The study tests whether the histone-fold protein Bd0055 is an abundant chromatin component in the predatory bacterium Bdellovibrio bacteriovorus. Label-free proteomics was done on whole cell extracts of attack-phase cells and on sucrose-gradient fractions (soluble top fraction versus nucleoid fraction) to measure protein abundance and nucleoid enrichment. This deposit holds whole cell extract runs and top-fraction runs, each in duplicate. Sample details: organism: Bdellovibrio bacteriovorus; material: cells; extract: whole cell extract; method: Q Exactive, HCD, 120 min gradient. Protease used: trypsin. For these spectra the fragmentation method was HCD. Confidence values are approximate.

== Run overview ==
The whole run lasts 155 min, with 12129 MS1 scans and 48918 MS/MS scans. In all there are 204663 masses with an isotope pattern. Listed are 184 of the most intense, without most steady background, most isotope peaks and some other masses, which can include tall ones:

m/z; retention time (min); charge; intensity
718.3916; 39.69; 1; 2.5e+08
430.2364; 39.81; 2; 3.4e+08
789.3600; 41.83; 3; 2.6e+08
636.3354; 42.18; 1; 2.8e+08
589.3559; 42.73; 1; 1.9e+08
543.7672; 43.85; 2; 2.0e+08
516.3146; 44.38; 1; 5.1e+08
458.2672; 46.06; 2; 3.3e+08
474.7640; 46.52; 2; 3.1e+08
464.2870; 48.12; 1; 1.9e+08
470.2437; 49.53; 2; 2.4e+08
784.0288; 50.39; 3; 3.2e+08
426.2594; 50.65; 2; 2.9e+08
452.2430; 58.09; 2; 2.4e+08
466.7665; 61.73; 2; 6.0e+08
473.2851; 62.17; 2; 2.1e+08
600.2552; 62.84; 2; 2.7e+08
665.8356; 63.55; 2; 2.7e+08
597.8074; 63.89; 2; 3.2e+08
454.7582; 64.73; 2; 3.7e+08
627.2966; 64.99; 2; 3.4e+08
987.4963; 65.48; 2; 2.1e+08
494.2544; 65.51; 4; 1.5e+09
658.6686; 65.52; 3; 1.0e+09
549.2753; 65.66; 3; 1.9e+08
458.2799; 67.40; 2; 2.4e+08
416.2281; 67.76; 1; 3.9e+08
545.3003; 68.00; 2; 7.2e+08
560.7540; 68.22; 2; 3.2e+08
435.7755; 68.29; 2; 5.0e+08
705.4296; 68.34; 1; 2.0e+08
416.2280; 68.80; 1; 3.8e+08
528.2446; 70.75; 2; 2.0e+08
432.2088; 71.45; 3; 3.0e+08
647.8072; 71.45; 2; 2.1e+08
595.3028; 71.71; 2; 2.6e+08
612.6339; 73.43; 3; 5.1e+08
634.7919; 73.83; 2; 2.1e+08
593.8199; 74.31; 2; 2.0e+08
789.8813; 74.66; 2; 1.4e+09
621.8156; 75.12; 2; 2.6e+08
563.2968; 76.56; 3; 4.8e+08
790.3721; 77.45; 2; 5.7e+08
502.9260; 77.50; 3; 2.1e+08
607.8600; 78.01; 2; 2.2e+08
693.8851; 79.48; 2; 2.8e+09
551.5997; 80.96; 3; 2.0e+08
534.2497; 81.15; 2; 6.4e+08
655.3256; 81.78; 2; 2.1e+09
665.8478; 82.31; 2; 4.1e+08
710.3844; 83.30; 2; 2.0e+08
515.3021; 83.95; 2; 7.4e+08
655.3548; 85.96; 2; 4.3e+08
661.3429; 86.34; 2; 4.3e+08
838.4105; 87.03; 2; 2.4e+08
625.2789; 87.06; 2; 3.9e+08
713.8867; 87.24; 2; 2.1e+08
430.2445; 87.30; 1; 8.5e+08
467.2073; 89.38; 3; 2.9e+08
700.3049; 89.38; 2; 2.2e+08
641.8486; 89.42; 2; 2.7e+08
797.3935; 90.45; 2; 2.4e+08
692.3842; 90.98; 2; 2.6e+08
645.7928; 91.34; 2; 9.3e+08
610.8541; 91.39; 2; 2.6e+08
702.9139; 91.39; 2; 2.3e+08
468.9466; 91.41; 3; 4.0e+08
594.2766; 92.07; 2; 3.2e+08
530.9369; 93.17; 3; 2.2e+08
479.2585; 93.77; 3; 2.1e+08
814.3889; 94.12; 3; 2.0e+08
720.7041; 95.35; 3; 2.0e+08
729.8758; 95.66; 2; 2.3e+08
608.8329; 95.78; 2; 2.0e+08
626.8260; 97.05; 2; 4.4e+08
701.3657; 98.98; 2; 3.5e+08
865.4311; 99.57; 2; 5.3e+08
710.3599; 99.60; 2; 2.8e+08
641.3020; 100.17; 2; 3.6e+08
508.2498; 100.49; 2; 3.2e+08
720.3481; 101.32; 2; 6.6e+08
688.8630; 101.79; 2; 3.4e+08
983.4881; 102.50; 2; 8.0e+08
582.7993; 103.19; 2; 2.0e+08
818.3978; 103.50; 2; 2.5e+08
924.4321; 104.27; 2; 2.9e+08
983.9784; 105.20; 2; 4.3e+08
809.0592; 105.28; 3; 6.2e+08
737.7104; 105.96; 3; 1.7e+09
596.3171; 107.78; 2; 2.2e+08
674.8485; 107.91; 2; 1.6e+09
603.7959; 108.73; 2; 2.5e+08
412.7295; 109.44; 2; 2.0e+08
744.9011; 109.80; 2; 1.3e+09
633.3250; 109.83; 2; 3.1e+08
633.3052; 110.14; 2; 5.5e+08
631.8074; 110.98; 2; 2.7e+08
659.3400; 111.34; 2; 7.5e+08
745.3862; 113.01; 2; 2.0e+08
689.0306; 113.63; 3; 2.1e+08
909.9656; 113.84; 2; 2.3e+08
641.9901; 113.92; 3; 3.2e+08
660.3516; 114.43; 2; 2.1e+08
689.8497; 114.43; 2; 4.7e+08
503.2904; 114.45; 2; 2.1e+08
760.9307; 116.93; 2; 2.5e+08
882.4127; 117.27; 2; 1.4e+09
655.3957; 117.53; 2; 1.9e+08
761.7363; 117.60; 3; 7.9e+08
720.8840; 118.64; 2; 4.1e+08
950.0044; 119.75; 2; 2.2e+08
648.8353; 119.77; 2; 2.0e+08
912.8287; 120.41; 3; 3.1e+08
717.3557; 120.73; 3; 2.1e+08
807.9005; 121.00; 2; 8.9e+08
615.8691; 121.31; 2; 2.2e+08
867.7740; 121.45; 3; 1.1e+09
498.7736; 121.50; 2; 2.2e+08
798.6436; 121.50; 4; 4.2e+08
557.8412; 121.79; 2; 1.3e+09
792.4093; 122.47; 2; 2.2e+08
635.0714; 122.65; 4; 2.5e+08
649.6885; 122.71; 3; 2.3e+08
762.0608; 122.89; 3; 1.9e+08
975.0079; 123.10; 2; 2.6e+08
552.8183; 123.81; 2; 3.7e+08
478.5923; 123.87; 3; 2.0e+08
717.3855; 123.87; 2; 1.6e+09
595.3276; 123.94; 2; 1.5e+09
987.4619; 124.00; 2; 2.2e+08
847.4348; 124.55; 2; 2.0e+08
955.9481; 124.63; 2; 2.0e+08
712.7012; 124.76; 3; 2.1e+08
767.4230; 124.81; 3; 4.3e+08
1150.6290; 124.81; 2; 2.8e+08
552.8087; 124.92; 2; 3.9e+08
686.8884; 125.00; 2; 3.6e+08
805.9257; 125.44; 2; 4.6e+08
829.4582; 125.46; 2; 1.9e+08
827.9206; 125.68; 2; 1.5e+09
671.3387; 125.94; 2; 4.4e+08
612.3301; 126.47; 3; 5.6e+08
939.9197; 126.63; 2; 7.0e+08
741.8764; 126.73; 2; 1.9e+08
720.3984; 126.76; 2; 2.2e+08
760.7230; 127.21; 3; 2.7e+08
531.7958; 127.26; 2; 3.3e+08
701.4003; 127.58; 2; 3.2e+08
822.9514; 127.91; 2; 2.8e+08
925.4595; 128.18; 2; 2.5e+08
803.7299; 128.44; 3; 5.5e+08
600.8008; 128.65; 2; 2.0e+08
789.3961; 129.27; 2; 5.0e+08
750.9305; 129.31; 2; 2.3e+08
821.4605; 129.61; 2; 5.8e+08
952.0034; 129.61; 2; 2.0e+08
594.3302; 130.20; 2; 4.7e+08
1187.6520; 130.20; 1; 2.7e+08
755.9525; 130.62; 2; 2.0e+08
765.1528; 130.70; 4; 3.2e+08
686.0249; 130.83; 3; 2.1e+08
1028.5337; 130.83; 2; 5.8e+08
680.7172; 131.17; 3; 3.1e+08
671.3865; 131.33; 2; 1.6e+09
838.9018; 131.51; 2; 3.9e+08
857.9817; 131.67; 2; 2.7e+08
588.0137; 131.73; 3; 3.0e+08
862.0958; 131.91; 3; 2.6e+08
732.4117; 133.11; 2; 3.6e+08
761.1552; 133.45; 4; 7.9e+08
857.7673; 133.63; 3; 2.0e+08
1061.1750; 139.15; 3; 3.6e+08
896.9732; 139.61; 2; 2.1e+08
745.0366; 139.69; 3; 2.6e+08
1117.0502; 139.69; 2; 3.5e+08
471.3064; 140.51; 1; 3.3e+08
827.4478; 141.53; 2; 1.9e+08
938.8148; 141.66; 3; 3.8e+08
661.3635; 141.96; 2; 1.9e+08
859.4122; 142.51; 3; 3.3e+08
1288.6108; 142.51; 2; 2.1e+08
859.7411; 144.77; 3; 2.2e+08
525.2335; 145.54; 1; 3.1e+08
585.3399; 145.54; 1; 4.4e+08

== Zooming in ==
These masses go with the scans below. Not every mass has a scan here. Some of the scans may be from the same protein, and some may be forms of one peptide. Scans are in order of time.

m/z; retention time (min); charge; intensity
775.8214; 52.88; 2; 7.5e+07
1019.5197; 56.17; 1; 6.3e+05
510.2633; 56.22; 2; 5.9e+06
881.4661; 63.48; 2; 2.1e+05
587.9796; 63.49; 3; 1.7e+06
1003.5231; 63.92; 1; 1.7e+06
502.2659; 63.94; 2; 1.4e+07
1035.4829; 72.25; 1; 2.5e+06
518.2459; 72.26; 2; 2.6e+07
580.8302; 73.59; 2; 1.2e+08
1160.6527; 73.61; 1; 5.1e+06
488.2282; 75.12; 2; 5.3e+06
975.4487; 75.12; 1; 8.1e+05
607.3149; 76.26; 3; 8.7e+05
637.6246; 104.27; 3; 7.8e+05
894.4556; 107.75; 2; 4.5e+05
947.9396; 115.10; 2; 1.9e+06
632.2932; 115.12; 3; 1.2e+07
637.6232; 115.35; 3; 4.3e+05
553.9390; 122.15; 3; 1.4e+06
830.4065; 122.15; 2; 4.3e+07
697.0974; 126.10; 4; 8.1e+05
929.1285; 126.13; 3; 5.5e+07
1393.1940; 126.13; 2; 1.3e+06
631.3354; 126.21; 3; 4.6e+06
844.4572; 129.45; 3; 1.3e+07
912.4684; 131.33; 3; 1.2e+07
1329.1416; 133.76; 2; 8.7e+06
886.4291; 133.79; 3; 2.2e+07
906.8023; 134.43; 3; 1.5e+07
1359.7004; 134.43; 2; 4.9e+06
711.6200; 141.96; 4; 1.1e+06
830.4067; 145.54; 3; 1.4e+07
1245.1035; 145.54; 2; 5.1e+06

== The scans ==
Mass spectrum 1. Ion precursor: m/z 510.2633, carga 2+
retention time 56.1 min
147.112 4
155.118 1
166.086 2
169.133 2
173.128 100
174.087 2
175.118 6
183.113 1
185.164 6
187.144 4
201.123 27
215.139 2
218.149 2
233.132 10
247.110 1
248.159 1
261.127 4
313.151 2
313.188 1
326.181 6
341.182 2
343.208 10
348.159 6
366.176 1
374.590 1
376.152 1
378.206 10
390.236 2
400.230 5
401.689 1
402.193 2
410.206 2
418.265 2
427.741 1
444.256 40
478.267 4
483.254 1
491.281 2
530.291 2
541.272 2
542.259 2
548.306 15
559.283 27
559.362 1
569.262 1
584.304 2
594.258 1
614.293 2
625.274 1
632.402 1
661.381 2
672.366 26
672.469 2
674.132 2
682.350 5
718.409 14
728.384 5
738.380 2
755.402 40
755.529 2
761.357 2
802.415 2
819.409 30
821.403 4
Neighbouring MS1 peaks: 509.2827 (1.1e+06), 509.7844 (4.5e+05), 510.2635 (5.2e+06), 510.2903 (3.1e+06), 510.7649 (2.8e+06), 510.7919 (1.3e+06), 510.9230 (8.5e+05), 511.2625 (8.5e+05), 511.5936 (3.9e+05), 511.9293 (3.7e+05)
Ion assignments: y1 +R = 175.12, y3 +PA = 343.21, y4 +T = 444.26, y5 +D = 559.28, y6 +L = 672.37, y7 +M(ox) = 819.41, y7(2+) = 410.21, b2 +TV = 201.12, b3 +M(ox) = 348.16, y3-17 = 326.18, y5-18 = 541.27, y5-17 = 542.26, y7-64 = 755.40, y7-64(2+) = 378.21, y7-17(2+) = 401.69, b2-18 = 183.11, a2 = 173.13, internal M(ox)L-28 = 233.13, internal VM(ox) = 247.11, internal M(ox)L = 261.13, internal M(ox)LD = 376.15
Candidate: TVM(ox)LDTPAR
Match confidence: near certain
Source protein: Prepilin-type N-terminal cleavage/methylation domain-containing protein (Bd2210, Q6ML13)

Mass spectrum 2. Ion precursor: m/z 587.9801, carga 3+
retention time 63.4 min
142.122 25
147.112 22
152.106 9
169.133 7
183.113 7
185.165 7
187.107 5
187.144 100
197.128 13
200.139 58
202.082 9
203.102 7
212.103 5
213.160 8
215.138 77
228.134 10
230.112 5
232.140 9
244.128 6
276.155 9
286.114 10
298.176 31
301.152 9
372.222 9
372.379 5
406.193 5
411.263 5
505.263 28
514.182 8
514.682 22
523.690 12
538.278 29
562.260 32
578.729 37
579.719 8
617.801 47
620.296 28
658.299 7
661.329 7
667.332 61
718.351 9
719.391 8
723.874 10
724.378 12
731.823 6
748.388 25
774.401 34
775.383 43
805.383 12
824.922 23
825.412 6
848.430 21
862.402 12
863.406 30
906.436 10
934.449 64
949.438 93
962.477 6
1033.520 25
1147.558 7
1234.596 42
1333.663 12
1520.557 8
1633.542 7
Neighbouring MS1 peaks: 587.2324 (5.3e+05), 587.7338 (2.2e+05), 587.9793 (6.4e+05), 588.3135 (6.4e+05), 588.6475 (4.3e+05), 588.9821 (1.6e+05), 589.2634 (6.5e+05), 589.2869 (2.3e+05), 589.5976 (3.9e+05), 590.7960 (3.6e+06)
Ion assignments: y1 +K = 147.11, y2 +E = 276.16, y4 +TQ = 505.26, y5 +D = 620.30, y6 +K = 748.39, y7 +D = 863.41, y8 +A = 934.45, y9 +V = 1033.52, y10 +N = 1147.56, y11 +S = 1234.60, y11(2+) = 617.80, y12 +V = 1333.66, y12(2+) = 667.33, y13(2+) +L = 723.87, y14(2+) +T = 774.40, y15(2+) +T = 824.92, b2 +LT = 215.14, y4-18(2+) = 244.13, b2-18 = 197.13, b3-18 = 298.18, b4-18 = 411.26, a2 = 187.14, internal LV-28 = 185.17, internal VS = 187.11, internal SN = 202.08, internal TT = 203.10, internal TQ-18 = 212.10, internal LV = 213.16, internal TQ = 230.11, internal VSN = 301.15, y13(2+) iso1 = 724.38
Candidate: LTTLVSNVADKDTQEK
Match confidence: near certain
Source protein: Serine protein kinase (prkA, Q6MR70)

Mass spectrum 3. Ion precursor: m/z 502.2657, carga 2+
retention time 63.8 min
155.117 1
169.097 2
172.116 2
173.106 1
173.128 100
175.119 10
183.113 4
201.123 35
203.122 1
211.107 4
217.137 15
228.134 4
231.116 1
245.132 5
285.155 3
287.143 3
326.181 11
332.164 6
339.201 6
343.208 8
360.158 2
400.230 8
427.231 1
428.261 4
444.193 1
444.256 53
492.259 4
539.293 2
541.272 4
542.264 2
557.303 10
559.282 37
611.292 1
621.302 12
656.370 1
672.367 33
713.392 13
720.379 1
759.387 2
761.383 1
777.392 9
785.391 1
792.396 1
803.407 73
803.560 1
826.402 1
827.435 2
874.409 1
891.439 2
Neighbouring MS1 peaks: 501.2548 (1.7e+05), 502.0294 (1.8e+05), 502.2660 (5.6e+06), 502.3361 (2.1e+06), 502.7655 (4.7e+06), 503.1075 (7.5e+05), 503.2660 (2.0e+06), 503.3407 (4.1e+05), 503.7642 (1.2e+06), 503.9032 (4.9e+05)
Compared with scan 1, the neutral mass is about 16.00 Da lighter. Recurring here: that scan's b2, y1, y3, y4, y5 and y6. Moved by the same mass: that scan's b3 to 332.16, y7 to 803.41.
Ion assignments: y1 +R = 175.12, y3 +PA = 343.21, y4 +T = 444.26, y5 +D = 559.28, y6 +L = 672.37, y7 +M = 803.41, b2 +TV = 201.12, b3 +M = 332.16, y3-17 = 326.18, y5-18 = 541.27, y7-18 = 785.39, b2-18 = 183.11, b5-18 = 542.26, a2 = 173.13, internal PA = 169.10, internal VM-28 = 203.12, internal ML-28 = 217.14, internal VM = 231.12, internal ML = 245.13, internal MLD = 360.16
Candidate: TVMLDTPAR
Match confidence: near certain
Source protein: Prepilin-type N-terminal cleavage/methylation domain-containing protein (Bd2210, Q6ML13)

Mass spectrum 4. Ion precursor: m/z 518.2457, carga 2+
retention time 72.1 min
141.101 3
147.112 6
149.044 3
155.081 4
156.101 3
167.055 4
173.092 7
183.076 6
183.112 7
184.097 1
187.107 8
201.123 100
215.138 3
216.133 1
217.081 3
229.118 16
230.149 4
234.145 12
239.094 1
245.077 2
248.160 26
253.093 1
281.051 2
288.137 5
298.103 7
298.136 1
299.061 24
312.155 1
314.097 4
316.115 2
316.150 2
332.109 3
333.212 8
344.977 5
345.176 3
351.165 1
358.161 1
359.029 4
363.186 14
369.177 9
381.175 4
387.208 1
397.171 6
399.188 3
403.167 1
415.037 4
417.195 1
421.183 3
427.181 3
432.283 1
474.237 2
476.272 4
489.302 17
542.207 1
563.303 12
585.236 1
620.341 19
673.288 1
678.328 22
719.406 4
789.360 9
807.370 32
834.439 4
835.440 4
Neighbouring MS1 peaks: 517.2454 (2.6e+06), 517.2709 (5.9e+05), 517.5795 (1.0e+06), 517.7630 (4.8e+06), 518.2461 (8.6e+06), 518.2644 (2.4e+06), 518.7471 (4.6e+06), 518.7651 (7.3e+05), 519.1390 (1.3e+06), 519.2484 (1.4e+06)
Ion assignments: y1 +K = 147.11, y2 +T = 248.16, y3 +D = 363.19, y4 +I = 476.27, y5 +S = 563.30, y6 +D = 678.33, y7 +E = 807.37, b2 +DL = 229.12, b3 +E = 358.16, y2-18 = 230.15, y3-18 = 345.18, y7-18 = 789.36, b5-18 = 542.21, a2 = 201.12, internal DT = 217.08, internal ED = 245.08, internal EDS-18 = 314.10, internal DSI = 316.15, internal EDS = 332.11, internal SIDT = 417.20
Candidate: DLEDSIDTK
Match confidence: near certain
Source protein: Prepilin-type N-terminal cleavage/methylation domain-containing protein (Bd2210, Q6ML13)

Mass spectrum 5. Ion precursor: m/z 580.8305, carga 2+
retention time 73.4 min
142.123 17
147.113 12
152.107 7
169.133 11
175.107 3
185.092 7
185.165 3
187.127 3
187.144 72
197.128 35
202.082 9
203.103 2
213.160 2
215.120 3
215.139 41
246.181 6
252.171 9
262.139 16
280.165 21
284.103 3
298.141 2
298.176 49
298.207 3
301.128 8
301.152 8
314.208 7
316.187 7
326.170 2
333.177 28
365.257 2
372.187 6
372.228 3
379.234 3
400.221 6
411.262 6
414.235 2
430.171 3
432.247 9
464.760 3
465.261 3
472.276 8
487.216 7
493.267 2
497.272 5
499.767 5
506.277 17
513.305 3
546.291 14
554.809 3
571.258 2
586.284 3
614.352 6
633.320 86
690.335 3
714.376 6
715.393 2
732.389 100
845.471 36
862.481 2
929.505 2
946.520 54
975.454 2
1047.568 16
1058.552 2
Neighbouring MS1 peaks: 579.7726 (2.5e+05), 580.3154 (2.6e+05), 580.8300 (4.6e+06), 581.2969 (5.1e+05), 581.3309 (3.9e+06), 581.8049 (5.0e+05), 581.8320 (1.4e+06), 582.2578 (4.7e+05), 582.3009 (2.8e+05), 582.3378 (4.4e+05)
Against scan 2, this peptide measures about 601.27 Da lighter. The peaks in common include scan 2's b2 and y1. Moved by the same mass: that scan's y7 to 262.14 (y2 here), y8 to 333.18 (y3 here), y9 to 432.25 (y4 here), y10 to 546.29 (y5 here), y11 to 633.32 (y6 here).
Ion assignments: y1 +K = 147.11, y2 +D = 262.14, y3 +A = 333.18, y4 +V = 432.25, y5 +N = 546.29, y6 +S = 633.32, y7 +V = 732.39, y8 +L = 845.47, y9 +T = 946.52, y10 +T = 1047.57, b2 +LT = 215.14, b3 +T = 316.19, y4-18 = 414.24, y7-18 = 714.38, y9-18(2+) = 464.76, b2-18 = 197.13, b3-18 = 298.18, b4-18 = 411.26, a2 = 187.14, internal TT-28 = 175.11, internal TT-18 = 185.09, internal LV-28 = 185.17, internal SN = 202.08, internal TT = 203.10, internal LV = 213.16, internal VSN = 301.15, internal TLV = 314.21, internal SNVA = 372.19, internal VSNV = 400.22, y9-18(2+) iso1 = 465.26
Candidate: LTTLVSNVADK
Match confidence: near certain
Source protein: Serine protein kinase (prkA, Q6MR70)

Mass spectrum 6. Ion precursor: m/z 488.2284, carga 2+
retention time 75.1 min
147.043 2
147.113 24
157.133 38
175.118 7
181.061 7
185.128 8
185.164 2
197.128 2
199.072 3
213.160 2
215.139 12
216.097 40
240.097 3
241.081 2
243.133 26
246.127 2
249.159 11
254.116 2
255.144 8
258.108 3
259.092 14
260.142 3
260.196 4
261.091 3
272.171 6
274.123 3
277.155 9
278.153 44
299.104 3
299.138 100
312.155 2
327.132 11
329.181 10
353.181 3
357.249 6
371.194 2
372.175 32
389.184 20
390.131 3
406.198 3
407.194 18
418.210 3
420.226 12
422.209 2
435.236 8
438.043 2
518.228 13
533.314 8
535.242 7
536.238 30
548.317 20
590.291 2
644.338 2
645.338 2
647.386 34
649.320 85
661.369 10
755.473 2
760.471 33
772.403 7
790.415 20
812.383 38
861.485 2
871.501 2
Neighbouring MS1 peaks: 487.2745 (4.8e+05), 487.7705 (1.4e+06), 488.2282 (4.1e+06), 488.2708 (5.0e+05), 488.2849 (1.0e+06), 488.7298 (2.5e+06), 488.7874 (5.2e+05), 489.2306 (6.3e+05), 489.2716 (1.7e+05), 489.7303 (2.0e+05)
Ion assignments: y1 +K = 147.11, y2 +M = 278.15, y3 +E = 407.19, y4 +E = 536.24, y5 +L = 649.32, y6 +Y = 812.38, b2 +YY = 327.13, y2-18 = 260.14, y3-18 = 389.18, y4-18 = 518.23, b3-18 = 422.21, a2 = 299.14, internal LE-28 = 215.14, internal EE-18 = 241.08, internal LE = 243.13, internal YL-28 = 249.16, internal EE = 259.09, internal EM = 261.09, internal YL = 277.16, internal LEE = 372.18, internal EEM = 390.13, internal YLE = 406.20, internal YLEE = 535.24
Candidate: YYLEEMK
Match confidence: near certain
Source protein: Prepilin-type N-terminal cleavage/methylation domain-containing protein (Bd2210, Q6ML13)
Likely also present: SQIVIYPR, 2+, precursor 488.28. Ions: y1 = 175.12, b2 = 216.10, y2 = 272.17, b3 = 329.18, y3 = 435.24, y4 = 548.32, y5 = 647.39, y6 = 760.47

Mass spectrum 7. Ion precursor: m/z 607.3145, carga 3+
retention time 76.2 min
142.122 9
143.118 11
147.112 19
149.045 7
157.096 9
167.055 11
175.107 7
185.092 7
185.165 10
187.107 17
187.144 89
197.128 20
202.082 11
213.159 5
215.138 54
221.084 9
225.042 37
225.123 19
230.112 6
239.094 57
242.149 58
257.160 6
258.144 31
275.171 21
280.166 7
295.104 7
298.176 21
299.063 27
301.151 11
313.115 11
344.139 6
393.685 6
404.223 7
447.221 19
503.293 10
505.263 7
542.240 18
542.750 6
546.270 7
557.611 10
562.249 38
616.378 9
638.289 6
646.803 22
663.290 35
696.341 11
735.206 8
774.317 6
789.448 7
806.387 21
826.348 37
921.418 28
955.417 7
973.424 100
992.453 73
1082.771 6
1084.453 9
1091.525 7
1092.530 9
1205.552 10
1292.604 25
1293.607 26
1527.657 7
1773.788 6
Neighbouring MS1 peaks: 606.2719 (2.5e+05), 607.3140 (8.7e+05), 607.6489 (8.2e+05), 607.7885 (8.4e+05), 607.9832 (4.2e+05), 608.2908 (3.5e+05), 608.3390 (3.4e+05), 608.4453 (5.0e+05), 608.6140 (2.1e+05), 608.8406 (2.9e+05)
Against scan 2, the neutral mass is about 58.00 Da heavier. Shared peaks include that scan's b2, y1 and y4. Moved by the same mass: that scan's y6 to 806.39, y7 to 921.42, y8 to 992.45, y9 to 1091.53, y10 to 1205.55.
Ion assignments: y1 +K = 147.11, y4 +TQE = 505.26, y6 +K(cm)D = 806.39, y7 +D = 921.42, y8 +A = 992.45, y9 +V = 1091.53, y9(2+) = 546.27, y10 +N = 1205.55, y11 +S = 1292.60, y11(2+) = 646.80, y12(2+) +V = 696.34, b2 +LT = 215.14, y2-18 = 258.14, y11-17(2+) = 638.29, b2-18 = 197.13, b3-18 = 298.18, a2 = 187.14, internal VSN = 301.15, y9 iso1 = 1092.53, y11 iso1 = 1293.61
Candidate: LTTLVSNVADK(cm)DTQEK
Match confidence: likely
Source protein: Serine protein kinase (prkA, Q6MR70), if the peptide is right

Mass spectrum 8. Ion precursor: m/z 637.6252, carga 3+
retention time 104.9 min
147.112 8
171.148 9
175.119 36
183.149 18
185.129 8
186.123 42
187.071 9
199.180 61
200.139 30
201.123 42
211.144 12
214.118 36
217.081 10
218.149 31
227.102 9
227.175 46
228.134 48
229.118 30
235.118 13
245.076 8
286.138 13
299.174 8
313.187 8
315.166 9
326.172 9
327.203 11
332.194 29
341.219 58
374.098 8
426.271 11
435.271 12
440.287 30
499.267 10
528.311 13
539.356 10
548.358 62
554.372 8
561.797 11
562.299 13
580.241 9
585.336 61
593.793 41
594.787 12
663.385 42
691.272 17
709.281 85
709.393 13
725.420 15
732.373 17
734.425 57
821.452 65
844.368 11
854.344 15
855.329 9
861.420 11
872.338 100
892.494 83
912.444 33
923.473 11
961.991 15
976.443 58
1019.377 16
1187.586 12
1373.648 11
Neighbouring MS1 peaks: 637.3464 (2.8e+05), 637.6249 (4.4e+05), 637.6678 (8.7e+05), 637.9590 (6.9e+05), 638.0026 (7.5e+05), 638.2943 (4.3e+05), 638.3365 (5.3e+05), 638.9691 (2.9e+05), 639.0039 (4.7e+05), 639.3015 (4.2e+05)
Ion assignments: y1 +R = 175.12, y3 +FL = 435.27, y4 +L = 548.36, y5 +D = 663.39, y5(2+) = 332.19, y6 +A = 734.43, y7 +S = 821.45, y8 +A = 892.49, b2 +HP = 235.12, b5 +ETD = 580.24, b6 +E = 709.28, b7 +Y = 872.34, b8 +M(ox) = 1019.38, b6-18 = 691.27, b7-18 = 854.34
Candidate: HPETDEYM(ox)ASADLFLR
Match confidence: near certain
Source protein: Prepilin-type N-terminal cleavage/methylation domain-containing protein (Bd2210, Q6ML13)

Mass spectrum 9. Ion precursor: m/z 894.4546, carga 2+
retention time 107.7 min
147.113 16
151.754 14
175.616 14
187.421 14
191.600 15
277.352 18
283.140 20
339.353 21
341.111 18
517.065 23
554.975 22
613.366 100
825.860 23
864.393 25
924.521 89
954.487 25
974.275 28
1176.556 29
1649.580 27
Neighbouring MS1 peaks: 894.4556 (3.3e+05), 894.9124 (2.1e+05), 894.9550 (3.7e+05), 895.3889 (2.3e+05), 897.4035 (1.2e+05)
Ion assignments: y1 +K = 147.11, y6 = 613.37, y9 +PDV = 924.52, b6 = 864.39, internal PAN = 283.14
Candidate: KFFDYYPDVPANAIK
Match confidence: toss-up
Source protein: Prepilin-type N-terminal cleavage/methylation domain-containing protein (Bd2210, Q6ML13), if the peptide is right

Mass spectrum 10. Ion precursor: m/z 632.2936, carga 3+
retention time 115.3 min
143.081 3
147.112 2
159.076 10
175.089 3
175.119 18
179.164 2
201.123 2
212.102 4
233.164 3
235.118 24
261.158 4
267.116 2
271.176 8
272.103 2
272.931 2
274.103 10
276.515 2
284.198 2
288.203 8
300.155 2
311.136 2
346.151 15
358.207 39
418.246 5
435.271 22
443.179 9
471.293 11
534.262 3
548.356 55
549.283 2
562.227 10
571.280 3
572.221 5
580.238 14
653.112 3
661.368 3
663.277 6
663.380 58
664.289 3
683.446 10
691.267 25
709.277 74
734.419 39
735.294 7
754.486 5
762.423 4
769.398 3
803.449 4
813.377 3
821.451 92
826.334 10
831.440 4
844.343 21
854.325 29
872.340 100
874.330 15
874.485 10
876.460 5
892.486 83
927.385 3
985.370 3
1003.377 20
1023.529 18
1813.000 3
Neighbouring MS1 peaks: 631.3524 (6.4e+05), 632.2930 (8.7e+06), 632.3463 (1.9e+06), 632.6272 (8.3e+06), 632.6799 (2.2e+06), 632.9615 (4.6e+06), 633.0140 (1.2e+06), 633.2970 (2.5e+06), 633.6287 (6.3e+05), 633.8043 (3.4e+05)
Against scan 8, this peptide measures about 15.99 Da lighter. Shared peaks include that scan's b7, y1, y3, y4, y5, y6, y7 and y8. Shifted by that mass: that scan's b8 to 1003.38.
Ion assignments: y1 +R = 175.12, y2 +L = 288.20, y3 +F = 435.27, y4 +L = 548.36, y5 +D = 663.38, y6 +A = 734.42, y7 +S = 821.45, y8 +A = 892.49, y9 +M = 1023.53, b2 +HP = 235.12, b5 +ETD = 580.24, b6 +E = 709.28, b7 +Y = 872.34, b8 +M = 1003.38, y2-17 = 271.18, y3-17 = 418.25, y7-18 = 803.45, y8-18 = 874.49, b3-18 = 346.15, b5-18 = 562.23, b6-18 = 691.27, b7-18 = 854.33, b8-18 = 985.37, b10-18(2+) = 572.22, a7 = 844.34, internal AS = 159.08, internal LF-28 = 233.16, internal LF = 261.16, internal SAD = 274.10, internal ADL = 300.16, internal PETD = 443.18
Candidate: HPETDEYMASADLFLR
Match confidence: near certain
Source protein: Prepilin-type N-terminal cleavage/methylation domain-containing protein (Bd2210, Q6ML13)

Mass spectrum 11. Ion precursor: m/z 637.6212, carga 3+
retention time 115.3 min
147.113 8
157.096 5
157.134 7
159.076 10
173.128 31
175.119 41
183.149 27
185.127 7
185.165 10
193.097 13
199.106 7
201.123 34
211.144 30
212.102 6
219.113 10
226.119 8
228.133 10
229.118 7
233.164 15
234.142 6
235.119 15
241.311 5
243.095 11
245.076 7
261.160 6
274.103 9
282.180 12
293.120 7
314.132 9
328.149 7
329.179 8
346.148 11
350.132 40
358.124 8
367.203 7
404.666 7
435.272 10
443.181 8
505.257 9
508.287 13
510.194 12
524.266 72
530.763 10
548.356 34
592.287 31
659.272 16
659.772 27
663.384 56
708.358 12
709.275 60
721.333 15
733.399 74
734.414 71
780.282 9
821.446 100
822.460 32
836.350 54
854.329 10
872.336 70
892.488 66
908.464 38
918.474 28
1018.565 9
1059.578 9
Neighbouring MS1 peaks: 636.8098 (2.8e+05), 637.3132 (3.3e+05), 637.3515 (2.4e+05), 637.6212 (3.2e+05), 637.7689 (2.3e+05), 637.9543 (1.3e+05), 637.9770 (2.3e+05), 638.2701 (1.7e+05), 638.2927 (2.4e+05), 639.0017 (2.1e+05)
Same precursor as scan 8, but 10 min later. Recurring here: that scan's b7, y1, y3, y4, y5, y6, y7 and y8.
Ion assignments: y1 +R = 175.12, y3 +FL = 435.27, y4 +L = 548.36, y5 +D = 663.38, y6 +A = 734.41, y7 +S = 821.45, y8 +A = 892.49, b2 +HP = 235.12, b6 = 709.28, b7 +Y = 872.34, b8(2+) +M(ox) = 510.19, b3-18 = 346.15, b7-18 = 854.33, internal SAD = 274.10, internal PET = 328.15
Candidate: HPETDEYM(ox)ASADLFLR
Match confidence: very likely
Source protein: Prepilin-type N-terminal cleavage/methylation domain-containing protein (Bd2210, Q6ML13)

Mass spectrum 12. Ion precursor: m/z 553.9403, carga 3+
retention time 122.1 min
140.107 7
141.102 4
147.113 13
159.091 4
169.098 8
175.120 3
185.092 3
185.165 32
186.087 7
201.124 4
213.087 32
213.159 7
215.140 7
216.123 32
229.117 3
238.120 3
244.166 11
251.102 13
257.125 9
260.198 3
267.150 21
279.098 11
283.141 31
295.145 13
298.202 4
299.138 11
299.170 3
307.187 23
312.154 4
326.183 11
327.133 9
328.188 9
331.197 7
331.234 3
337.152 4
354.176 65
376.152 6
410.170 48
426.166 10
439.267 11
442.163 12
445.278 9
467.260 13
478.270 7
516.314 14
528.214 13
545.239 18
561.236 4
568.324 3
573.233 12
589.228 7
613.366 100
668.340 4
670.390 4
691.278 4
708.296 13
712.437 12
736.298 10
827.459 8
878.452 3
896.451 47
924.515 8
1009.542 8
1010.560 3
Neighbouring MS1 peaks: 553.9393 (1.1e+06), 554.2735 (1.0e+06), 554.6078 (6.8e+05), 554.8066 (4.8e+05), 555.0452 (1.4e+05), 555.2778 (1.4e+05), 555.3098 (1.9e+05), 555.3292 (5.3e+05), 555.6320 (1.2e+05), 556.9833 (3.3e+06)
Ion assignments: y1 +K = 147.11, y2 +I = 260.20, y3 +A = 331.23, y4 +N = 445.28, y5 +A = 516.31, y6 +P = 613.37, y6(2+) = 307.19, y7 +V = 712.44, y8 +D = 827.46, y9 +P = 924.52, b2 +FF = 295.15, b3 +D = 410.17, b4 +Y = 573.23, b5 +Y = 736.30, a2 = 267.15, a4 = 545.24, internal ANA = 257.13, internal PAN = 283.14, internal NAI = 299.17, internal PDV = 312.15, internal PANA = 354.18, internal YPD = 376.15, internal FDY = 426.17, internal DYY = 442.16, internal PANAI = 467.26, internal FDYY = 589.23
Candidate: FFDYYPDVPANAIK
Match confidence: near certain
Source protein: Prepilin-type N-terminal cleavage/methylation domain-containing protein (Bd2210, Q6ML13)

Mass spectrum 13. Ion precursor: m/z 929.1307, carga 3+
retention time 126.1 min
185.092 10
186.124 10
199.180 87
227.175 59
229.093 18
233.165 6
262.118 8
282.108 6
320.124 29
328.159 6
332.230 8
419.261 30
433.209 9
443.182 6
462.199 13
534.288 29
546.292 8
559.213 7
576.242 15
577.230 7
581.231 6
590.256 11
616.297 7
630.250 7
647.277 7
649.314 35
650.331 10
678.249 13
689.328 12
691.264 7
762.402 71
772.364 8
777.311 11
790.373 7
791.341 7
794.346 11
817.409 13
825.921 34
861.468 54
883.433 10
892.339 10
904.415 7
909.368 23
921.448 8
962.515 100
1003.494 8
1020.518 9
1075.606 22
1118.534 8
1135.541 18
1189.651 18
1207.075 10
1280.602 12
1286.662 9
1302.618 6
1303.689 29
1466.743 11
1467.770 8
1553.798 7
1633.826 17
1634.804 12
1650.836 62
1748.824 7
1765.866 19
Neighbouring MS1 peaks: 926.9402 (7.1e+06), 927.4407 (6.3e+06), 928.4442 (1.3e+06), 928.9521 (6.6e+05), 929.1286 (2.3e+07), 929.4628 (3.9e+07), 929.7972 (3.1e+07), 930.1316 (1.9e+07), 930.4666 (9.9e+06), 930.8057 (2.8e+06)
Ion assignments: y3 +GKK = 332.23, y4 +S = 419.26, y5 +D = 534.29, y6 +D = 649.31, y7 +L = 762.40, y8 +V = 861.47, y9 +T = 962.52, y10 +L = 1075.61, y11 +N = 1189.65, y12 +N = 1303.69, y13 +Y = 1466.74, y14 +S = 1553.80, y15 +P = 1650.84, y15(2+) = 825.92, y16 +D = 1765.87, y16(2+) = 883.43, b2 +IL = 227.18, b5 +FGD = 546.29, b8 +FNN = 921.45, b9 +V = 1020.52, b10 +D = 1135.54, y12-17 = 1286.66, y15-17 = 1633.83, y15-17(2+) = 817.41, y16-17 = 1748.82, b7-17 = 790.37, b8-17 = 904.42, b9-17 = 1003.49, a2 = 199.18, internal PS = 185.09, internal GK = 186.12, internal NN = 229.09, internal FN = 262.12, internal FGD = 320.12, internal NNV = 328.16, internal LFGD = 433.21, internal PSYN = 462.20, internal PSYNN = 576.24, internal PSYNNL = 689.33
Candidate: ILFGDFNNVDPSYNNLTVLDDSGKK
Match confidence: near certain
Source protein: Prepilin-type N-terminal cleavage/methylation domain-containing protein (Bd2210, Q6ML13)

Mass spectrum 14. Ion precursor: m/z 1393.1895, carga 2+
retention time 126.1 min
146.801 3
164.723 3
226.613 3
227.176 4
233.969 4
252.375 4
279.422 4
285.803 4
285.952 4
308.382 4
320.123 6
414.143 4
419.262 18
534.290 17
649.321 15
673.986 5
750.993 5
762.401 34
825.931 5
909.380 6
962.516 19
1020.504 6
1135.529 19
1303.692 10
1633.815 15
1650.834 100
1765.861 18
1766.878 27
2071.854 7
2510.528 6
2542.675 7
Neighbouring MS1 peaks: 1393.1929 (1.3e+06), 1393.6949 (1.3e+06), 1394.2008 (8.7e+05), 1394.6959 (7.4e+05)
Same neutral mass as scan 13, in a different charge state and at about the same time. Shared peaks include that scan's y5, y6, y7, y9, y12, y15, y15(2+) and y16.
Ion assignments: y4 = 419.26, y5 +D = 534.29, y6 +D = 649.32, y7 +L = 762.40, y9 +TV = 962.52, y12 +NNL = 1303.69, y15 +PSY = 1650.83, y15(2+) = 825.93, y16 +D = 1765.86, b2 +IL = 227.18, b9 = 1020.50, b10 +D = 1135.53, y15-17 = 1633.82, internal FGD = 320.12, y16 iso1 = 1766.88
Candidate: ILFGDFNNVDPSYNNLTVLDDSGKK
Match confidence: very likely
Source protein: Prepilin-type N-terminal cleavage/methylation domain-containing protein (Bd2210, Q6ML13)

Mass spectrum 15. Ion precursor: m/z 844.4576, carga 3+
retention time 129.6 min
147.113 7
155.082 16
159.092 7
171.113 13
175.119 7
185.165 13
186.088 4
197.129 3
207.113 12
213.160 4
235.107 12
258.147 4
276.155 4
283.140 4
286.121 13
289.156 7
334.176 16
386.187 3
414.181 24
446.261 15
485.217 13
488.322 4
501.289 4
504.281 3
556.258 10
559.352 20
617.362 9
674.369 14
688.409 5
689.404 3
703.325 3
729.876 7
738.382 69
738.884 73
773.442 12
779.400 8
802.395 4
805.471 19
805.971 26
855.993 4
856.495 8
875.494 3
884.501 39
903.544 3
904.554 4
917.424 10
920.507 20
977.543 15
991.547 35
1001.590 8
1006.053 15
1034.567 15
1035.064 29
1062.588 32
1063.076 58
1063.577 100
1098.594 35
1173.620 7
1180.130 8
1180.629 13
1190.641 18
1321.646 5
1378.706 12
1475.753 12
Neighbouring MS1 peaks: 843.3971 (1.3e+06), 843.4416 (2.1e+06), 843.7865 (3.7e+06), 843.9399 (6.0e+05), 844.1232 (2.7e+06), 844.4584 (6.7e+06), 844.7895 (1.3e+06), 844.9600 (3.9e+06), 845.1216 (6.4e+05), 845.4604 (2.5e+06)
Ion assignments: y1 +R = 175.12, y4 +LSL = 488.32, y5 +E = 617.36, y8(2+) +RVE = 501.29, y14(2+) = 805.47, y15(2+) +T = 855.99, y16(2+) +G = 884.50, y17(2+) +W = 977.54, y18(2+) +G = 1006.05, y19(2+) +G = 1034.57, y20(2+) +G = 1063.08, y21(2+) +A = 1098.59, y22(2+) +Y = 1180.13, b2 +VA = 171.11, b3 +Y = 334.18, y16-18(2+) = 875.49, internal AGG = 186.09, Imm-W = 159.09, y14(2+) iso1 = 805.97, y15(2+) iso1 = 856.50, y19(2+) iso1 = 1035.06, y20(2+) iso1 = 1063.58, y22(2+) iso1 = 1180.63
Candidate: VAYAGGGWGTPVLLADRVEELSLR selected as M+2
Match confidence: near certain
Source protein: Prepilin-type N-terminal cleavage/methylation domain-containing protein (Bd2210, Q6ML13)

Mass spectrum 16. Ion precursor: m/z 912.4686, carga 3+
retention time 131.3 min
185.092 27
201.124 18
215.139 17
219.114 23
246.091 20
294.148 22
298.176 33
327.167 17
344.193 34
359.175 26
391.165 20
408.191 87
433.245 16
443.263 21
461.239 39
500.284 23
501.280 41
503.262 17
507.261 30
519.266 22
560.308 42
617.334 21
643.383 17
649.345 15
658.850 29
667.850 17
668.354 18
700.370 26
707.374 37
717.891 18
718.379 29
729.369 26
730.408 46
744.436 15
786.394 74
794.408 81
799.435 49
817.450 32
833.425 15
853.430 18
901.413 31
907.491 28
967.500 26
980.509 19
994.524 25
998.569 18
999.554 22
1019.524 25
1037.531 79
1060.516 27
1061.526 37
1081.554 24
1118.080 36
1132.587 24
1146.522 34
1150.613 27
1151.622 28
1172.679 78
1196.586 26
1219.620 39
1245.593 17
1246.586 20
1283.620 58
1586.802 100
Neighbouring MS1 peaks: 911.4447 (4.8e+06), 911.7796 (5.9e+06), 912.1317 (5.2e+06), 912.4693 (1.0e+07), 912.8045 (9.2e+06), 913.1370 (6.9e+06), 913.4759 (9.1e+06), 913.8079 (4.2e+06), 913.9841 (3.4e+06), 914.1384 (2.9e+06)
Ion assignments: y2 +M(ox)K = 294.15, y3 +N = 408.19, y4 +V = 507.26, y6 +SL = 707.37, y7 +S = 794.41, y8 +I = 907.49, y9 +S = 994.52, y10 +S = 1081.55, y11 +D = 1196.59, y12 +S = 1283.62, b2 +SP = 185.09, b3 +I = 298.18, b4 +Y = 461.24, b5 +V = 560.31, b6 +G = 617.33, b7 +T = 718.38, b8 +V = 817.45, b9 +Y = 980.51, b10 +G = 1037.53, b11 +I = 1150.61, y3-64 = 344.19, y3-17 = 391.17, y4-64 = 443.26, y7-64 = 730.41, y11-64 = 1132.59, y12-64 = 1219.62, b7-18 = 700.37, b8-18 = 799.44, b10-18 = 1019.52, a4 = 433.25, internal TV = 201.12, internal IT = 215.14, b11 iso1 = 1151.62
Candidate: SPIYVGTVYGITTVSDSSISSLVNM(ox)K selected as M+1
Match confidence: near certain
Source protein: Prepilin-type N-terminal cleavage/methylation domain-containing protein (Bd2210, Q6ML13)

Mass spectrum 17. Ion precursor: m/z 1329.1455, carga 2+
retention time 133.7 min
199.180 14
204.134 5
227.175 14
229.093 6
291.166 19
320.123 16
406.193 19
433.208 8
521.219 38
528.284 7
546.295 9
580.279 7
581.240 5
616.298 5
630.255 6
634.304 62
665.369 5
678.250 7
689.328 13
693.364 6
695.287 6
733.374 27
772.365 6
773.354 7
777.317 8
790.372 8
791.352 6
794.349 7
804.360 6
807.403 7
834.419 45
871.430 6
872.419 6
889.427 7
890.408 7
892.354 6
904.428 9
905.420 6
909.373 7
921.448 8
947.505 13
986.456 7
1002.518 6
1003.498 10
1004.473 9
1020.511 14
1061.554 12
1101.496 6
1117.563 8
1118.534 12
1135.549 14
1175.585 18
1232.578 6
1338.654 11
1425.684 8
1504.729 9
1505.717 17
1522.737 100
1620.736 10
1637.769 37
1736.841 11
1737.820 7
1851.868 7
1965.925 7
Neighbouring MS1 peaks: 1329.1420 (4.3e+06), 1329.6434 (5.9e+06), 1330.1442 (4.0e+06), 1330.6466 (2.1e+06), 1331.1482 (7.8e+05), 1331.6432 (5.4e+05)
Against scan 14, the neutral mass is about 128.09 Da lighter. The peaks in common include that scan's b2, b9 and b10. Moved by the same mass: scan 14's y4 to 291.17 (y3 here), y5 to 406.19 (y4 here), y7 to 634.30 (y6 here), y9 to 834.42 (y8 here), y12 to 1175.59 (y11 here).
Ion assignments: y2 +GK = 204.13, y3 +S = 291.17, y4 +D = 406.19, y5 +D = 521.22, y6 +L = 634.30, y7 +V = 733.37, y8 +T = 834.42, y9 +L = 947.51, y10 +N = 1061.55, y11 +N = 1175.59, y12 +Y = 1338.65, y13 +S = 1425.68, y14 +P = 1522.74, y15 +D = 1637.77, y16 +V = 1736.84, b2 +IL = 227.18, b5 +FGD = 546.30, b6 +F = 693.36, b7 +N = 807.40, b8 +N = 921.45, b9 +V = 1020.51, b10 +D = 1135.55, y6-18 = 616.30, y14-18 = 1504.73, y14-17 = 1505.72, y15-17 = 1620.74, b5-18 = 528.28, b7-17 = 790.37, b8-17 = 904.43, b9-17 = 1003.50, a2 = 199.18, a6 = 665.37, internal NN = 229.09, internal FGD = 320.12, internal LFGD = 433.21, internal PSYNNL = 689.33
Candidate: ILFGDFNNVDPSYNNLTVLDDSGK
Match confidence: near certain
Source protein: Prepilin-type N-terminal cleavage/methylation domain-containing protein (Bd2210, Q6ML13)

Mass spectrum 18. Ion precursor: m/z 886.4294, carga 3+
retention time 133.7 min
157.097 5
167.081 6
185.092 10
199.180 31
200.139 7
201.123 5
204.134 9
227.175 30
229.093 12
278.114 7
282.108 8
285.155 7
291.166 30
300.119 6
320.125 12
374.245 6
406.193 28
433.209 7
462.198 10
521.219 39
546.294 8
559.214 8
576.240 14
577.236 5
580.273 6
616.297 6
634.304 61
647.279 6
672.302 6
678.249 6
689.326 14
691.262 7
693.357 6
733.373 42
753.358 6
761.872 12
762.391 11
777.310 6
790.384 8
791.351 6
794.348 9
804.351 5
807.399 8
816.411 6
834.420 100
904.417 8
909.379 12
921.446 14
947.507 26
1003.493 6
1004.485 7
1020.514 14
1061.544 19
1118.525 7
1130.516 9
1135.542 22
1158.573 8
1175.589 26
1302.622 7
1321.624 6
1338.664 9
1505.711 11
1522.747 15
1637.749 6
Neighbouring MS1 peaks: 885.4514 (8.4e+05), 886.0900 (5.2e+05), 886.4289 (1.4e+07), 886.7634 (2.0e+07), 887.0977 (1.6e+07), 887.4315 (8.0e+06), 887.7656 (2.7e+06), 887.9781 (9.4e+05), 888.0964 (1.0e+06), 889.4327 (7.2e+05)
The same neutral mass as scan 17, at another charge and at about the same time. Shared peaks include scan 17's y6, y7, y8, y9, y10, y11, y12 and y14.
Ion assignments: y2 +GK = 204.13, y3 +S = 291.17, y4 +D = 406.19, y5 +D = 521.22, y6 +L = 634.30, y7 +V = 733.37, y8 +T = 834.42, y9 +L = 947.51, y10 +N = 1061.54, y11 +N = 1175.59, y12 +Y = 1338.66, y14 +PS = 1522.75, y14(2+) = 761.87, b2 +IL = 227.18, b3 +F = 374.25, b5 +GD = 546.29, b6 +F = 693.36, b7 +N = 807.40, b8 +N = 921.45, b9 +V = 1020.51, b10 +D = 1135.54, y6-18 = 616.30, y8-18 = 816.41, y11-17 = 1158.57, y12-17 = 1321.62, y14-17 = 1505.71, y14-17(2+) = 753.36, b7-17 = 790.38, b8-17 = 904.42, b9-17 = 1003.49, b10-17 = 1118.53, a2 = 199.18, internal PS-28 = 157.10, internal PS-18 = 167.08, internal PS = 185.09, internal TV = 201.12, internal NN = 229.09, internal YN = 278.11, internal DPS-18 = 282.11, internal DPS = 300.12, internal FGD = 320.13, internal LFGD = 433.21, internal PSYN = 462.20, internal PSYNN = 576.24, internal PSYNNL = 689.33
Candidate: ILFGDFNNVDPSYNNLTVLDDSGK
Match confidence: near certain
Source protein: Prepilin-type N-terminal cleavage/methylation domain-containing protein (Bd2210, Q6ML13)

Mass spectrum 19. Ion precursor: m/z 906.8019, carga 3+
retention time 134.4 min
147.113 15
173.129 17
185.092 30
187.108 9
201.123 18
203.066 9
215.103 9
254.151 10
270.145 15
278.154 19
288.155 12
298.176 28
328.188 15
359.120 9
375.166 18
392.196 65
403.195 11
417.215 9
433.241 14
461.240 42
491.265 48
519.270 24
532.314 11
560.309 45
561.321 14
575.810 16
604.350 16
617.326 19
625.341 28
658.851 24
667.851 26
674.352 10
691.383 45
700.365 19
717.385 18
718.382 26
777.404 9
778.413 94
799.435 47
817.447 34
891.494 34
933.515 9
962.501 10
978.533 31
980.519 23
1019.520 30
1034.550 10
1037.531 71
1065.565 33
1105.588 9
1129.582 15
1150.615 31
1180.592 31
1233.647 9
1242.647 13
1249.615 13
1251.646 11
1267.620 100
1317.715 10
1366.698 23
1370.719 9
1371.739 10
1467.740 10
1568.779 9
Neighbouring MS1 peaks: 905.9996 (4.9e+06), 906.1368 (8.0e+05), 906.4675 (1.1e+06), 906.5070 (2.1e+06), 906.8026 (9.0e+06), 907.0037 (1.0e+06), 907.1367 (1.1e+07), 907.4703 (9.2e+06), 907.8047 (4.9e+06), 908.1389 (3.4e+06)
Ion assignments: y1 +K = 147.11, y2 +M = 278.15, y3 +N = 392.20, y4 +V = 491.27, y5 +L = 604.35, y6 +S = 691.38, y7 +S = 778.41, y8 +I = 891.49, y9 +S = 978.53, y10 +S = 1065.57, y11 +D = 1180.59, y12 +S = 1267.62, y13 +V = 1366.70, y14 +T = 1467.74, y15 +T = 1568.78, y22(2+) = 1129.58, b2 +SP = 185.09, b3 +I = 298.18, b4 +Y = 461.24, b5 +V = 560.31, b6 +G = 617.33, b7 +T = 718.38, b8 +V = 817.45, b9 +Y = 980.52, b10 +G = 1037.53, b11 +I = 1150.62, y3-17 = 375.17, y6-17 = 674.35, y12-18 = 1249.62, b7-18 = 700.37, b8-18 = 799.44, b9-18 = 962.50, b10-18 = 1019.52, b12-18 = 1233.65, a5 = 532.31, internal TV-28 = 173.13, internal VS = 187.11, internal TV = 201.12, internal SD = 203.07, internal TVS-18 = 270.15, internal TVS = 288.16
Candidate: SPIYVGTVYGITTVSDSSISSLVNMK
Match confidence: near certain
Source protein: Prepilin-type N-terminal cleavage/methylation domain-containing protein (Bd2210, Q6ML13)

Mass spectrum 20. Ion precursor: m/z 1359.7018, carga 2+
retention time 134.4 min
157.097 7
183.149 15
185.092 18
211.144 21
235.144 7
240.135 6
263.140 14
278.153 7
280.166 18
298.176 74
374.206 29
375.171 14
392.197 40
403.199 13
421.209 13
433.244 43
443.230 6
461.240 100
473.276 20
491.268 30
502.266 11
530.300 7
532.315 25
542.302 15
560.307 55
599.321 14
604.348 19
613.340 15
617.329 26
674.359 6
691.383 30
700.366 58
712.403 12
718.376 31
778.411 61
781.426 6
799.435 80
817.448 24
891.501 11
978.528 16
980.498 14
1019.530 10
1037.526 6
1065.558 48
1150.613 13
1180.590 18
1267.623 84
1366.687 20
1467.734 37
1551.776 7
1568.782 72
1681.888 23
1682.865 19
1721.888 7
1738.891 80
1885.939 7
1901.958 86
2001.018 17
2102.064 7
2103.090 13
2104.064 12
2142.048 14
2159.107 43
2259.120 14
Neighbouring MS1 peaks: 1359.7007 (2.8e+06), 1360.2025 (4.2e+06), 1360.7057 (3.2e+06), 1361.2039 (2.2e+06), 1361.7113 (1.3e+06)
The same neutral mass as scan 19, at another charge and at about the same time. Shared peaks include that scan's y8, y9, y10, y11, y12, y13, y14 and y15.
Ion assignments: y2 +MK = 278.15, y3 +N = 392.20, y4 +V = 491.27, y5 +L = 604.35, y6 +S = 691.38, y7 +S = 778.41, y8 +I = 891.50, y9 +S = 978.53, y10 +S = 1065.56, y11 +D = 1180.59, y12 +S = 1267.62, y13 +V = 1366.69, y14 +T = 1467.73, y15 +T = 1568.78, y17 +GI = 1738.89, y18 +Y = 1901.96, y19 +V = 2001.02, y20 +T = 2102.06, y21 +G = 2159.11, b2 +SP = 185.09, b3 +I = 298.18, b4 +Y = 461.24, b5 +V = 560.31, b6 +G = 617.33, b7 +T = 718.38, b8 +V = 817.45, b9 +Y = 980.50, b10 +G = 1037.53, b11 +I = 1150.61, y3-17 = 375.17, y6-17 = 674.36, y21-17 = 2142.05, b3-18 = 280.17, b4-18 = 443.23, b5-18 = 542.30, b6-18 = 599.32, b7-18 = 700.37, b8-18 = 799.44, b10-18 = 1019.53, a2 = 157.10, a4 = 433.24, a5 = 532.32, internal PI-28 = 183.15, internal PI = 211.14, internal YV-28 = 235.14, internal YV = 263.14, internal PIY = 374.21, internal YVGT = 421.21, internal PIYV = 473.28, internal PIYVG = 530.30
Candidate: SPIYVGTVYGITTVSDSSISSLVNMK
Match confidence: near certain
Source protein: Prepilin-type N-terminal cleavage/methylation domain-containing protein (Bd2210, Q6ML13)

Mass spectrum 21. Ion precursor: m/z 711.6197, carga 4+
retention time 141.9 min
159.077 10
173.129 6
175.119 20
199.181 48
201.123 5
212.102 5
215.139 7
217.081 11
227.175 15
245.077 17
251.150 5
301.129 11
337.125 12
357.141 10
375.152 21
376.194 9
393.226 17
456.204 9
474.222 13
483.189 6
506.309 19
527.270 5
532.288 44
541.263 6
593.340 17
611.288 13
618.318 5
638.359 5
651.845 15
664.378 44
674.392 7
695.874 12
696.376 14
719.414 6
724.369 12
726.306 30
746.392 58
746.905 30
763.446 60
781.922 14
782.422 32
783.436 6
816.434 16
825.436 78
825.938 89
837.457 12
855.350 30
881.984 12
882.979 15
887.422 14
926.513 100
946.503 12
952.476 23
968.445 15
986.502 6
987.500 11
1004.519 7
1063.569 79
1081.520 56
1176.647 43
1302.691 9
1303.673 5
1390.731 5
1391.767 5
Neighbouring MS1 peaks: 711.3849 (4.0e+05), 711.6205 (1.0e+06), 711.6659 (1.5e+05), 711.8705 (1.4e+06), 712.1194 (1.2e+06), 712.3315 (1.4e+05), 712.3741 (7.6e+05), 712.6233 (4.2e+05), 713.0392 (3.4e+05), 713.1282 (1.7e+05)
Ion assignments: y1 +R = 175.12, y3 +FA = 393.23, y4 +I = 506.31, y5 +S = 593.34, y6 +A = 664.38, y7 +V = 763.45, y8 +Y = 926.51, y9 +H = 1063.57, y9(2+) = 532.29, y10 +L = 1176.65, y11(2+) +V = 638.36, y12 +D = 1390.73, y12(2+) = 695.87, y13(2+) +T = 746.39, y14(2+) +A = 781.92, y15(2+) +S = 825.44, y16(2+) +I = 881.98, y17(2+) +E = 946.50, b2 +LI = 227.18, b6 = 674.39, b7 +Y = 837.46, b8 +D = 952.48, b9 +E = 1081.52, b9(2+) = 541.26, y3-17 = 376.19, y15-18(2+) = 816.43, a2 = 199.18, internal SA = 159.08, internal IS-28 = 173.13, internal IS = 201.12, internal TD = 217.08, internal DE = 245.08, internal LH = 251.15, internal HY = 301.13, internal SATD = 375.15, internal DFGY = 483.19, y12(2+) iso1 = 696.38, y15(2+) iso1 = 825.94
Candidate: LIKDFGYDEISATDVLHYVASIFAR
Match confidence: near certain
Source protein: Serine protein kinase (prkA, Q6MR70)

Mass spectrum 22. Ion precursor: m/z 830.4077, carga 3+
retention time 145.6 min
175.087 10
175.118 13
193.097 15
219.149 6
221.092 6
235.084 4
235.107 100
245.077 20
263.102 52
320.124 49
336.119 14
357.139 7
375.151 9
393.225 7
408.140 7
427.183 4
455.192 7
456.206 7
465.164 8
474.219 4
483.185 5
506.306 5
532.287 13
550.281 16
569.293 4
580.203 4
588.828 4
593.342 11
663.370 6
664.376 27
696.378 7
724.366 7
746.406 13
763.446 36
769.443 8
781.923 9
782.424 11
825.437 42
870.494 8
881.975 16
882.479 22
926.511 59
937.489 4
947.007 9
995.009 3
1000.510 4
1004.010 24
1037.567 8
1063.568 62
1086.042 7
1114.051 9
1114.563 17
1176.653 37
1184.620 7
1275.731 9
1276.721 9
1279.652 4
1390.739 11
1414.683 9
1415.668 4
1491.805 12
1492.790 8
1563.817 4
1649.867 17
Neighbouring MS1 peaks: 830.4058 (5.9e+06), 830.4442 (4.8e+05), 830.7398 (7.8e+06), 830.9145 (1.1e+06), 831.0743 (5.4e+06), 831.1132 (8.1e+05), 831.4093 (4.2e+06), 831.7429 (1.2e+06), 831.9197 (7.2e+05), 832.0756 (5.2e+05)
Against scan 21, this peptide measures about 354.25 Da lighter. Recurring here: that scan's y9, y9(2+), y10, y12, y13(2+), y14(2+), y15(2+) and y16(2+).
Ion assignments: y1 +R = 175.12, y3 +FA = 393.23, y4 +I = 506.31, y5 +S = 593.34, y6 +A = 664.38, y7 +V = 763.45, y8 +Y = 926.51, y9 +H = 1063.57, y9(2+) = 532.29, y10 +L = 1176.65, y10(2+) = 588.83, y11 +V = 1275.73, y12 +D = 1390.74, y13 +T = 1491.81, y13(2+) = 746.41, y14(2+) +A = 781.92, y15 +S = 1649.87, y15(2+) = 825.44, y16(2+) +I = 881.98, y18(2+) +DE = 1004.01, y20(2+) +GY = 1114.05, b2 +DF = 263.10, b3 +G = 320.12, b4 +Y = 483.19, y17-18(2+) = 937.49, y18-18(2+) = 995.01, b5-18 = 580.20, a2 = 235.11, a4 = 455.19, internal GY-28 = 193.10, internal GY = 221.09, internal DE = 245.08, internal GYD = 336.12, internal SATD = 375.15, internal YDE = 408.14, internal GYDE = 465.16, y14(2+) iso1 = 782.42, y16(2+) iso1 = 882.48
Candidate: DFGYDEISATDVLHYVASIFAR
Match confidence: near certain
Source protein: Serine protein kinase (prkA, Q6MR70)

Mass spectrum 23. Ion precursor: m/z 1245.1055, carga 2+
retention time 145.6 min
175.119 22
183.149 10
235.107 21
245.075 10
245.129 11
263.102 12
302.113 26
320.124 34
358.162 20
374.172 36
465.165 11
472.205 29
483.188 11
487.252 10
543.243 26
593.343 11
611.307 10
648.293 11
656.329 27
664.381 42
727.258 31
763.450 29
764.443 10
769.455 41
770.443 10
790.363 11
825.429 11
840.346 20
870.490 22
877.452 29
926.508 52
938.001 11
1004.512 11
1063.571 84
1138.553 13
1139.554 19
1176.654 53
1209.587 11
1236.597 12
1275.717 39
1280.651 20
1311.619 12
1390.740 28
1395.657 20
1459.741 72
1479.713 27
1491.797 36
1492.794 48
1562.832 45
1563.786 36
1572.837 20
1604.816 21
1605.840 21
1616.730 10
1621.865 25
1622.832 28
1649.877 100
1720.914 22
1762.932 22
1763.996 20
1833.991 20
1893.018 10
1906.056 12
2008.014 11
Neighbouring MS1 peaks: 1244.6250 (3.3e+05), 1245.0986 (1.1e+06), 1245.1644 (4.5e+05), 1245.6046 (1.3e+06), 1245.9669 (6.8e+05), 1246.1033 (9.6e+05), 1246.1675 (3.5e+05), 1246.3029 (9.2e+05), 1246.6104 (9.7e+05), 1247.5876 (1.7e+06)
The same neutral mass as scan 22, in a different charge state and at about the same time. The peaks in common include scan 22's y8, y9, y10, y11, y12, y13, y15 and y15(2+).
Ion assignments: y1 +R = 175.12, y5 = 593.34, y6 +A = 664.38, y7 +V = 763.45, y8 +Y = 926.51, y9 +H = 1063.57, y10 +L = 1176.65, y11 +V = 1275.72, y12 +D = 1390.74, y13 +T = 1491.80, y14 +A = 1562.83, y15 +S = 1649.88, y15(2+) = 825.43, y16 +I = 1762.93, b2 +DF = 263.10, b3 +G = 320.12, b4 +Y = 483.19, b6 +DE = 727.26, b7 +I = 840.35, y17-17(2+) = 938.00, b3-18 = 302.11, a2 = 235.11, precursor-17(2+) = 1236.60, internal DE = 245.08, internal DEI = 358.16, internal GYDE = 465.17, y13 iso1 = 1492.79
Candidate: DFGYDEISATDVLHYVASIFAR
Match confidence: near certain
Source protein: Serine protein kinase (prkA, Q6MR70)

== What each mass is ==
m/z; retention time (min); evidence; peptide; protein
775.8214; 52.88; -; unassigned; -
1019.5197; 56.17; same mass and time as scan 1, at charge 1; TVM(ox)LDTPAR; Prepilin-type N-terminal cleavage/methylation domain-containing protein (Q6ML13)
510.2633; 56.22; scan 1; TVM(ox)LDTPAR; Prepilin-type N-terminal cleavage/methylation domain-containing protein (Q6ML13)
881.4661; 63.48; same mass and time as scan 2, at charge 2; LTTLVSNVADKDTQEK; prkA
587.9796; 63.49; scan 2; LTTLVSNVADKDTQEK; prkA
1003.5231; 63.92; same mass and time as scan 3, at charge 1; TVMLDTPAR; Prepilin-type N-terminal cleavage/methylation domain-containing protein (Q6ML13)
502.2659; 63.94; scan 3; TVMLDTPAR; Prepilin-type N-terminal cleavage/methylation domain-containing protein (Q6ML13)
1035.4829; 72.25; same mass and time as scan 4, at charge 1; DLEDSIDTK; Prepilin-type N-terminal cleavage/methylation domain-containing protein (Q6ML13)
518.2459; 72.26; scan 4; DLEDSIDTK; Prepilin-type N-terminal cleavage/methylation domain-containing protein (Q6ML13)
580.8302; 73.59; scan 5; LTTLVSNVADK; prkA
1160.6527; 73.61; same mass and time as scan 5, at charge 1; LTTLVSNVADK; prkA
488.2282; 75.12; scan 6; YYLEEMK; Prepilin-type N-terminal cleavage/methylation domain-containing protein (Q6ML13)
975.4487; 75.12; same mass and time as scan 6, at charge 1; YYLEEMK; Prepilin-type N-terminal cleavage/methylation domain-containing protein (Q6ML13)
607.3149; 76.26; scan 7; LTTLVSNVADK(cm)DTQEK (uncertain); prkA, if the peptide is right
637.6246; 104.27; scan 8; HPETDEYM(ox)ASADLFLR; Prepilin-type N-terminal cleavage/methylation domain-containing protein (Q6ML13)
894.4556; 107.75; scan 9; KFFDYYPDVPANAIK (uncertain); Prepilin-type N-terminal cleavage/methylation domain-containing protein (Q6ML13), if the peptide is right
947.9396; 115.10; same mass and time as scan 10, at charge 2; HPETDEYMASADLFLR; Prepilin-type N-terminal cleavage/methylation domain-containing protein (Q6ML13)
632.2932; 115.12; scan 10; HPETDEYMASADLFLR; Prepilin-type N-terminal cleavage/methylation domain-containing protein (Q6ML13)
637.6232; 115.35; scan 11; HPETDEYM(ox)ASADLFLR; Prepilin-type N-terminal cleavage/methylation domain-containing protein (Q6ML13)
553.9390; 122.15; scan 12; FFDYYPDVPANAIK; Prepilin-type N-terminal cleavage/methylation domain-containing protein (Q6ML13)
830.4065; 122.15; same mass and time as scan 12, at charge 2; FFDYYPDVPANAIK; Prepilin-type N-terminal cleavage/methylation domain-containing protein (Q6ML13)
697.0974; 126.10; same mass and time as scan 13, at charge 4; ILFGDFNNVDPSYNNLTVLDDSGKK; Prepilin-type N-terminal cleavage/methylation domain-containing protein (Q6ML13)
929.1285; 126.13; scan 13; ILFGDFNNVDPSYNNLTVLDDSGKK; Prepilin-type N-terminal cleavage/methylation domain-containing protein (Q6ML13)
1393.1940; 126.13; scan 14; ILFGDFNNVDPSYNNLTVLDDSGKK; Prepilin-type N-terminal cleavage/methylation domain-containing protein (Q6ML13)
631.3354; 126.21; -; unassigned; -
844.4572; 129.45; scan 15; VAYAGGGWGTPVLLADRVEELSLR selected as M+2; Prepilin-type N-terminal cleavage/methylation domain-containing protein (Q6ML13)
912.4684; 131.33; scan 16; SPIYVGTVYGITTVSDSSISSLVNM(ox)K selected as M+1; Prepilin-type N-terminal cleavage/methylation domain-containing protein (Q6ML13)
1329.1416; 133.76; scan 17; ILFGDFNNVDPSYNNLTVLDDSGK; Prepilin-type N-terminal cleavage/methylation domain-containing protein (Q6ML13)
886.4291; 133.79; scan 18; ILFGDFNNVDPSYNNLTVLDDSGK; Prepilin-type N-terminal cleavage/methylation domain-containing protein (Q6ML13)
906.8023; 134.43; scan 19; SPIYVGTVYGITTVSDSSISSLVNMK; Prepilin-type N-terminal cleavage/methylation domain-containing protein (Q6ML13)
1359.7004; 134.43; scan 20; SPIYVGTVYGITTVSDSSISSLVNMK; Prepilin-type N-terminal cleavage/methylation domain-containing protein (Q6ML13)
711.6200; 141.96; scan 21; LIKDFGYDEISATDVLHYVASIFAR; prkA
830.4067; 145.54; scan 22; DFGYDEISATDVLHYVASIFAR; prkA
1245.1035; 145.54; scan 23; DFGYDEISATDVLHYVASIFAR; prkA

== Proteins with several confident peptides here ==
- Scans 1, 3, 4, 6, 8, 10, 11, 12, 13, 14, 15, 16, 17, 18, 19 and 20: 9 peptides of Prepilin-type N-terminal cleavage/methylation domain-containing protein (Bd2210, Q6ML13). These scans cover residues 45-53, 58-96, 173-181, 198-239, 261-267 and 281-304 of its 328 residues. Scan 9 may belong here too.
- Scans 2, 5, 21, 22 and 23: 4 peptides of Serine protein kinase (prkA, Q6MR70). These scans cover residues 638-653 and 661-685 of its 691 residues. Scan 7 may belong here too.